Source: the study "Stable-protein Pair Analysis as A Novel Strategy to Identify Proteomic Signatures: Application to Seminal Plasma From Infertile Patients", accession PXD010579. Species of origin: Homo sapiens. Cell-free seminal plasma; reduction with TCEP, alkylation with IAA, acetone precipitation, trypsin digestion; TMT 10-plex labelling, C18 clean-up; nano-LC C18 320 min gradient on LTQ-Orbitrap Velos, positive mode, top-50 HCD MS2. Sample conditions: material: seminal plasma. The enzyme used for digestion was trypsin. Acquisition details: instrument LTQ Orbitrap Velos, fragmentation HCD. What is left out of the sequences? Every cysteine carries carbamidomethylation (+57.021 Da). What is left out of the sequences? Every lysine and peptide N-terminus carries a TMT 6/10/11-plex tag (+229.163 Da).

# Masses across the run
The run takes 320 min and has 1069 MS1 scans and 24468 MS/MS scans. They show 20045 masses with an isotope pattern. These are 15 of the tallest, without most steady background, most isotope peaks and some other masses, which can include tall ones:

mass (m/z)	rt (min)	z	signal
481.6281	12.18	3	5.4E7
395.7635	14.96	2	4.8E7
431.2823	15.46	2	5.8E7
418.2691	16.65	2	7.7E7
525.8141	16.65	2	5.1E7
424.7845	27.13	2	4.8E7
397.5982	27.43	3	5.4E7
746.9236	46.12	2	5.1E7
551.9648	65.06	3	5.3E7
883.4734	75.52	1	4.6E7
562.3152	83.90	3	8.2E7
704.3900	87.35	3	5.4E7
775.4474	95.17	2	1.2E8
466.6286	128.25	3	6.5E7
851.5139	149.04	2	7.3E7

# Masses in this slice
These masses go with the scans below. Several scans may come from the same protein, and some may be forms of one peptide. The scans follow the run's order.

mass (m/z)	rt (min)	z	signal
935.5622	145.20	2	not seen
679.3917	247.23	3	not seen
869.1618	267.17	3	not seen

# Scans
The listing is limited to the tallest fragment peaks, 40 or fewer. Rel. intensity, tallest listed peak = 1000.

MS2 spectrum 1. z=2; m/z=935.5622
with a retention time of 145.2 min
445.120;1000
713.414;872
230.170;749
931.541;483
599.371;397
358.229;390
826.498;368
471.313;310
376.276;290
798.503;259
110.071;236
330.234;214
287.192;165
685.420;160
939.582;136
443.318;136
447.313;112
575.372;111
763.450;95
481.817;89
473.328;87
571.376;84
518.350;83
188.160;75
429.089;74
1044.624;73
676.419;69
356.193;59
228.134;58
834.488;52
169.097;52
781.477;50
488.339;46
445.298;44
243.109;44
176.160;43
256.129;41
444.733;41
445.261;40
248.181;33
Possible identities:
1) GALQNIIPASTGAAK, 99%
From: Glyceraldehyde-3-phosphate dehydrogenase (GAPDH, P04406)
Fragment annotation: 169.097 = internal PA, 228.134 = internal NI, 230.170 = tag ion, 243.109 = internal QN, 256.129 = internal PAS, 287.192 = b1, 330.234 = a2, 356.193 = internal LQN, 358.229 = b2, 376.276 = y1, 443.318 = a3, 447.313 = y2, 471.313 = b3, 518.350 = y3, 571.376 = a4, 575.372 = y4, 599.371 = b4, 676.419 = y5, 685.420 = a5, 713.414 = b5, 763.450 = y6, 798.503 = a6, 826.498 = b6, 834.488 = y7, 931.541 = y8, 939.582 = b7, 1044.624 = y9

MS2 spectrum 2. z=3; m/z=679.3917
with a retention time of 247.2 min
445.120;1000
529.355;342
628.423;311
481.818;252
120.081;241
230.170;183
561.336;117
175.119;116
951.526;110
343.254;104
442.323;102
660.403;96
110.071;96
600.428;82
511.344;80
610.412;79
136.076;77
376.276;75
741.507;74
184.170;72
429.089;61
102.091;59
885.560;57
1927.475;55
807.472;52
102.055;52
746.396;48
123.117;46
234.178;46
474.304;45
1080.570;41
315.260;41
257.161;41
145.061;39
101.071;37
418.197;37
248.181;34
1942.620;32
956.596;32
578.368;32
Possible identities:
1) LVSVLSGAEGSFVSSLVR, 99%
From: Regenerating islet-derived protein 3-gamma (REG3G, Q6UW15)
Fragment annotation: 102.055 = Imm-E, 120.081 = Imm-F, 145.061 = internal SG, 175.119 = y1, 230.170 = tag ion, 257.161 = y2-NH3, 315.260 = a1, 343.254 = b1, 442.323 = b2, 474.304 = y4, 511.344 = b3-H2O, 529.355 = b3, 561.336 = y5, 600.428 = a4, 610.412 = b4-H2O, 628.423 = b4, 660.403 = y6, 741.507 = b5, 807.472 = y7, 885.560 = b7, 951.526 = y9, 956.596 = b8, 1080.570 = y10

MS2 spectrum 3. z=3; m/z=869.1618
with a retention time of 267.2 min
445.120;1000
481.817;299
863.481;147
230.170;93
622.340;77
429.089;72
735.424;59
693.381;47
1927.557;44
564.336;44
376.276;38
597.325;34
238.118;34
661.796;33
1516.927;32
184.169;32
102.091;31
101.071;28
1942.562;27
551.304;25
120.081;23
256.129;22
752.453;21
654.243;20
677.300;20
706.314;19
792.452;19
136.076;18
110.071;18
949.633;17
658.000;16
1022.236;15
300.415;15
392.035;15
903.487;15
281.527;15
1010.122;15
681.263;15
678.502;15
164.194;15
Possible identities:
1) FSSALQPGTLLDLLQVEGMK, 90%
From: Vacuolar protein sorting-associated protein 37C (VPS37C, A5D8V6)
Fragment annotation: 101.071 = Imm-Q, 120.081 = Imm-F, 230.170 = tag ion, 376.276 = y1, 551.304 = b3, 564.336 = y3, 622.340 = b4, 693.381 = y4, 735.424 = b5, 792.452 = y5, 863.481 = b6, 903.487 = y6-NH3

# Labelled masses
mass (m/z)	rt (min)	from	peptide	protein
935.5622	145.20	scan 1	GALQNIIPASTGAAK	GAPDH
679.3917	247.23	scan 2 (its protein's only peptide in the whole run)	LVSVLSGAEGSFVSSLVR	REG3G (rests on one peptide)
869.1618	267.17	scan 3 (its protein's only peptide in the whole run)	FSSALQPGTLLDLLQVEGMK	VPS37C (rests on one peptide)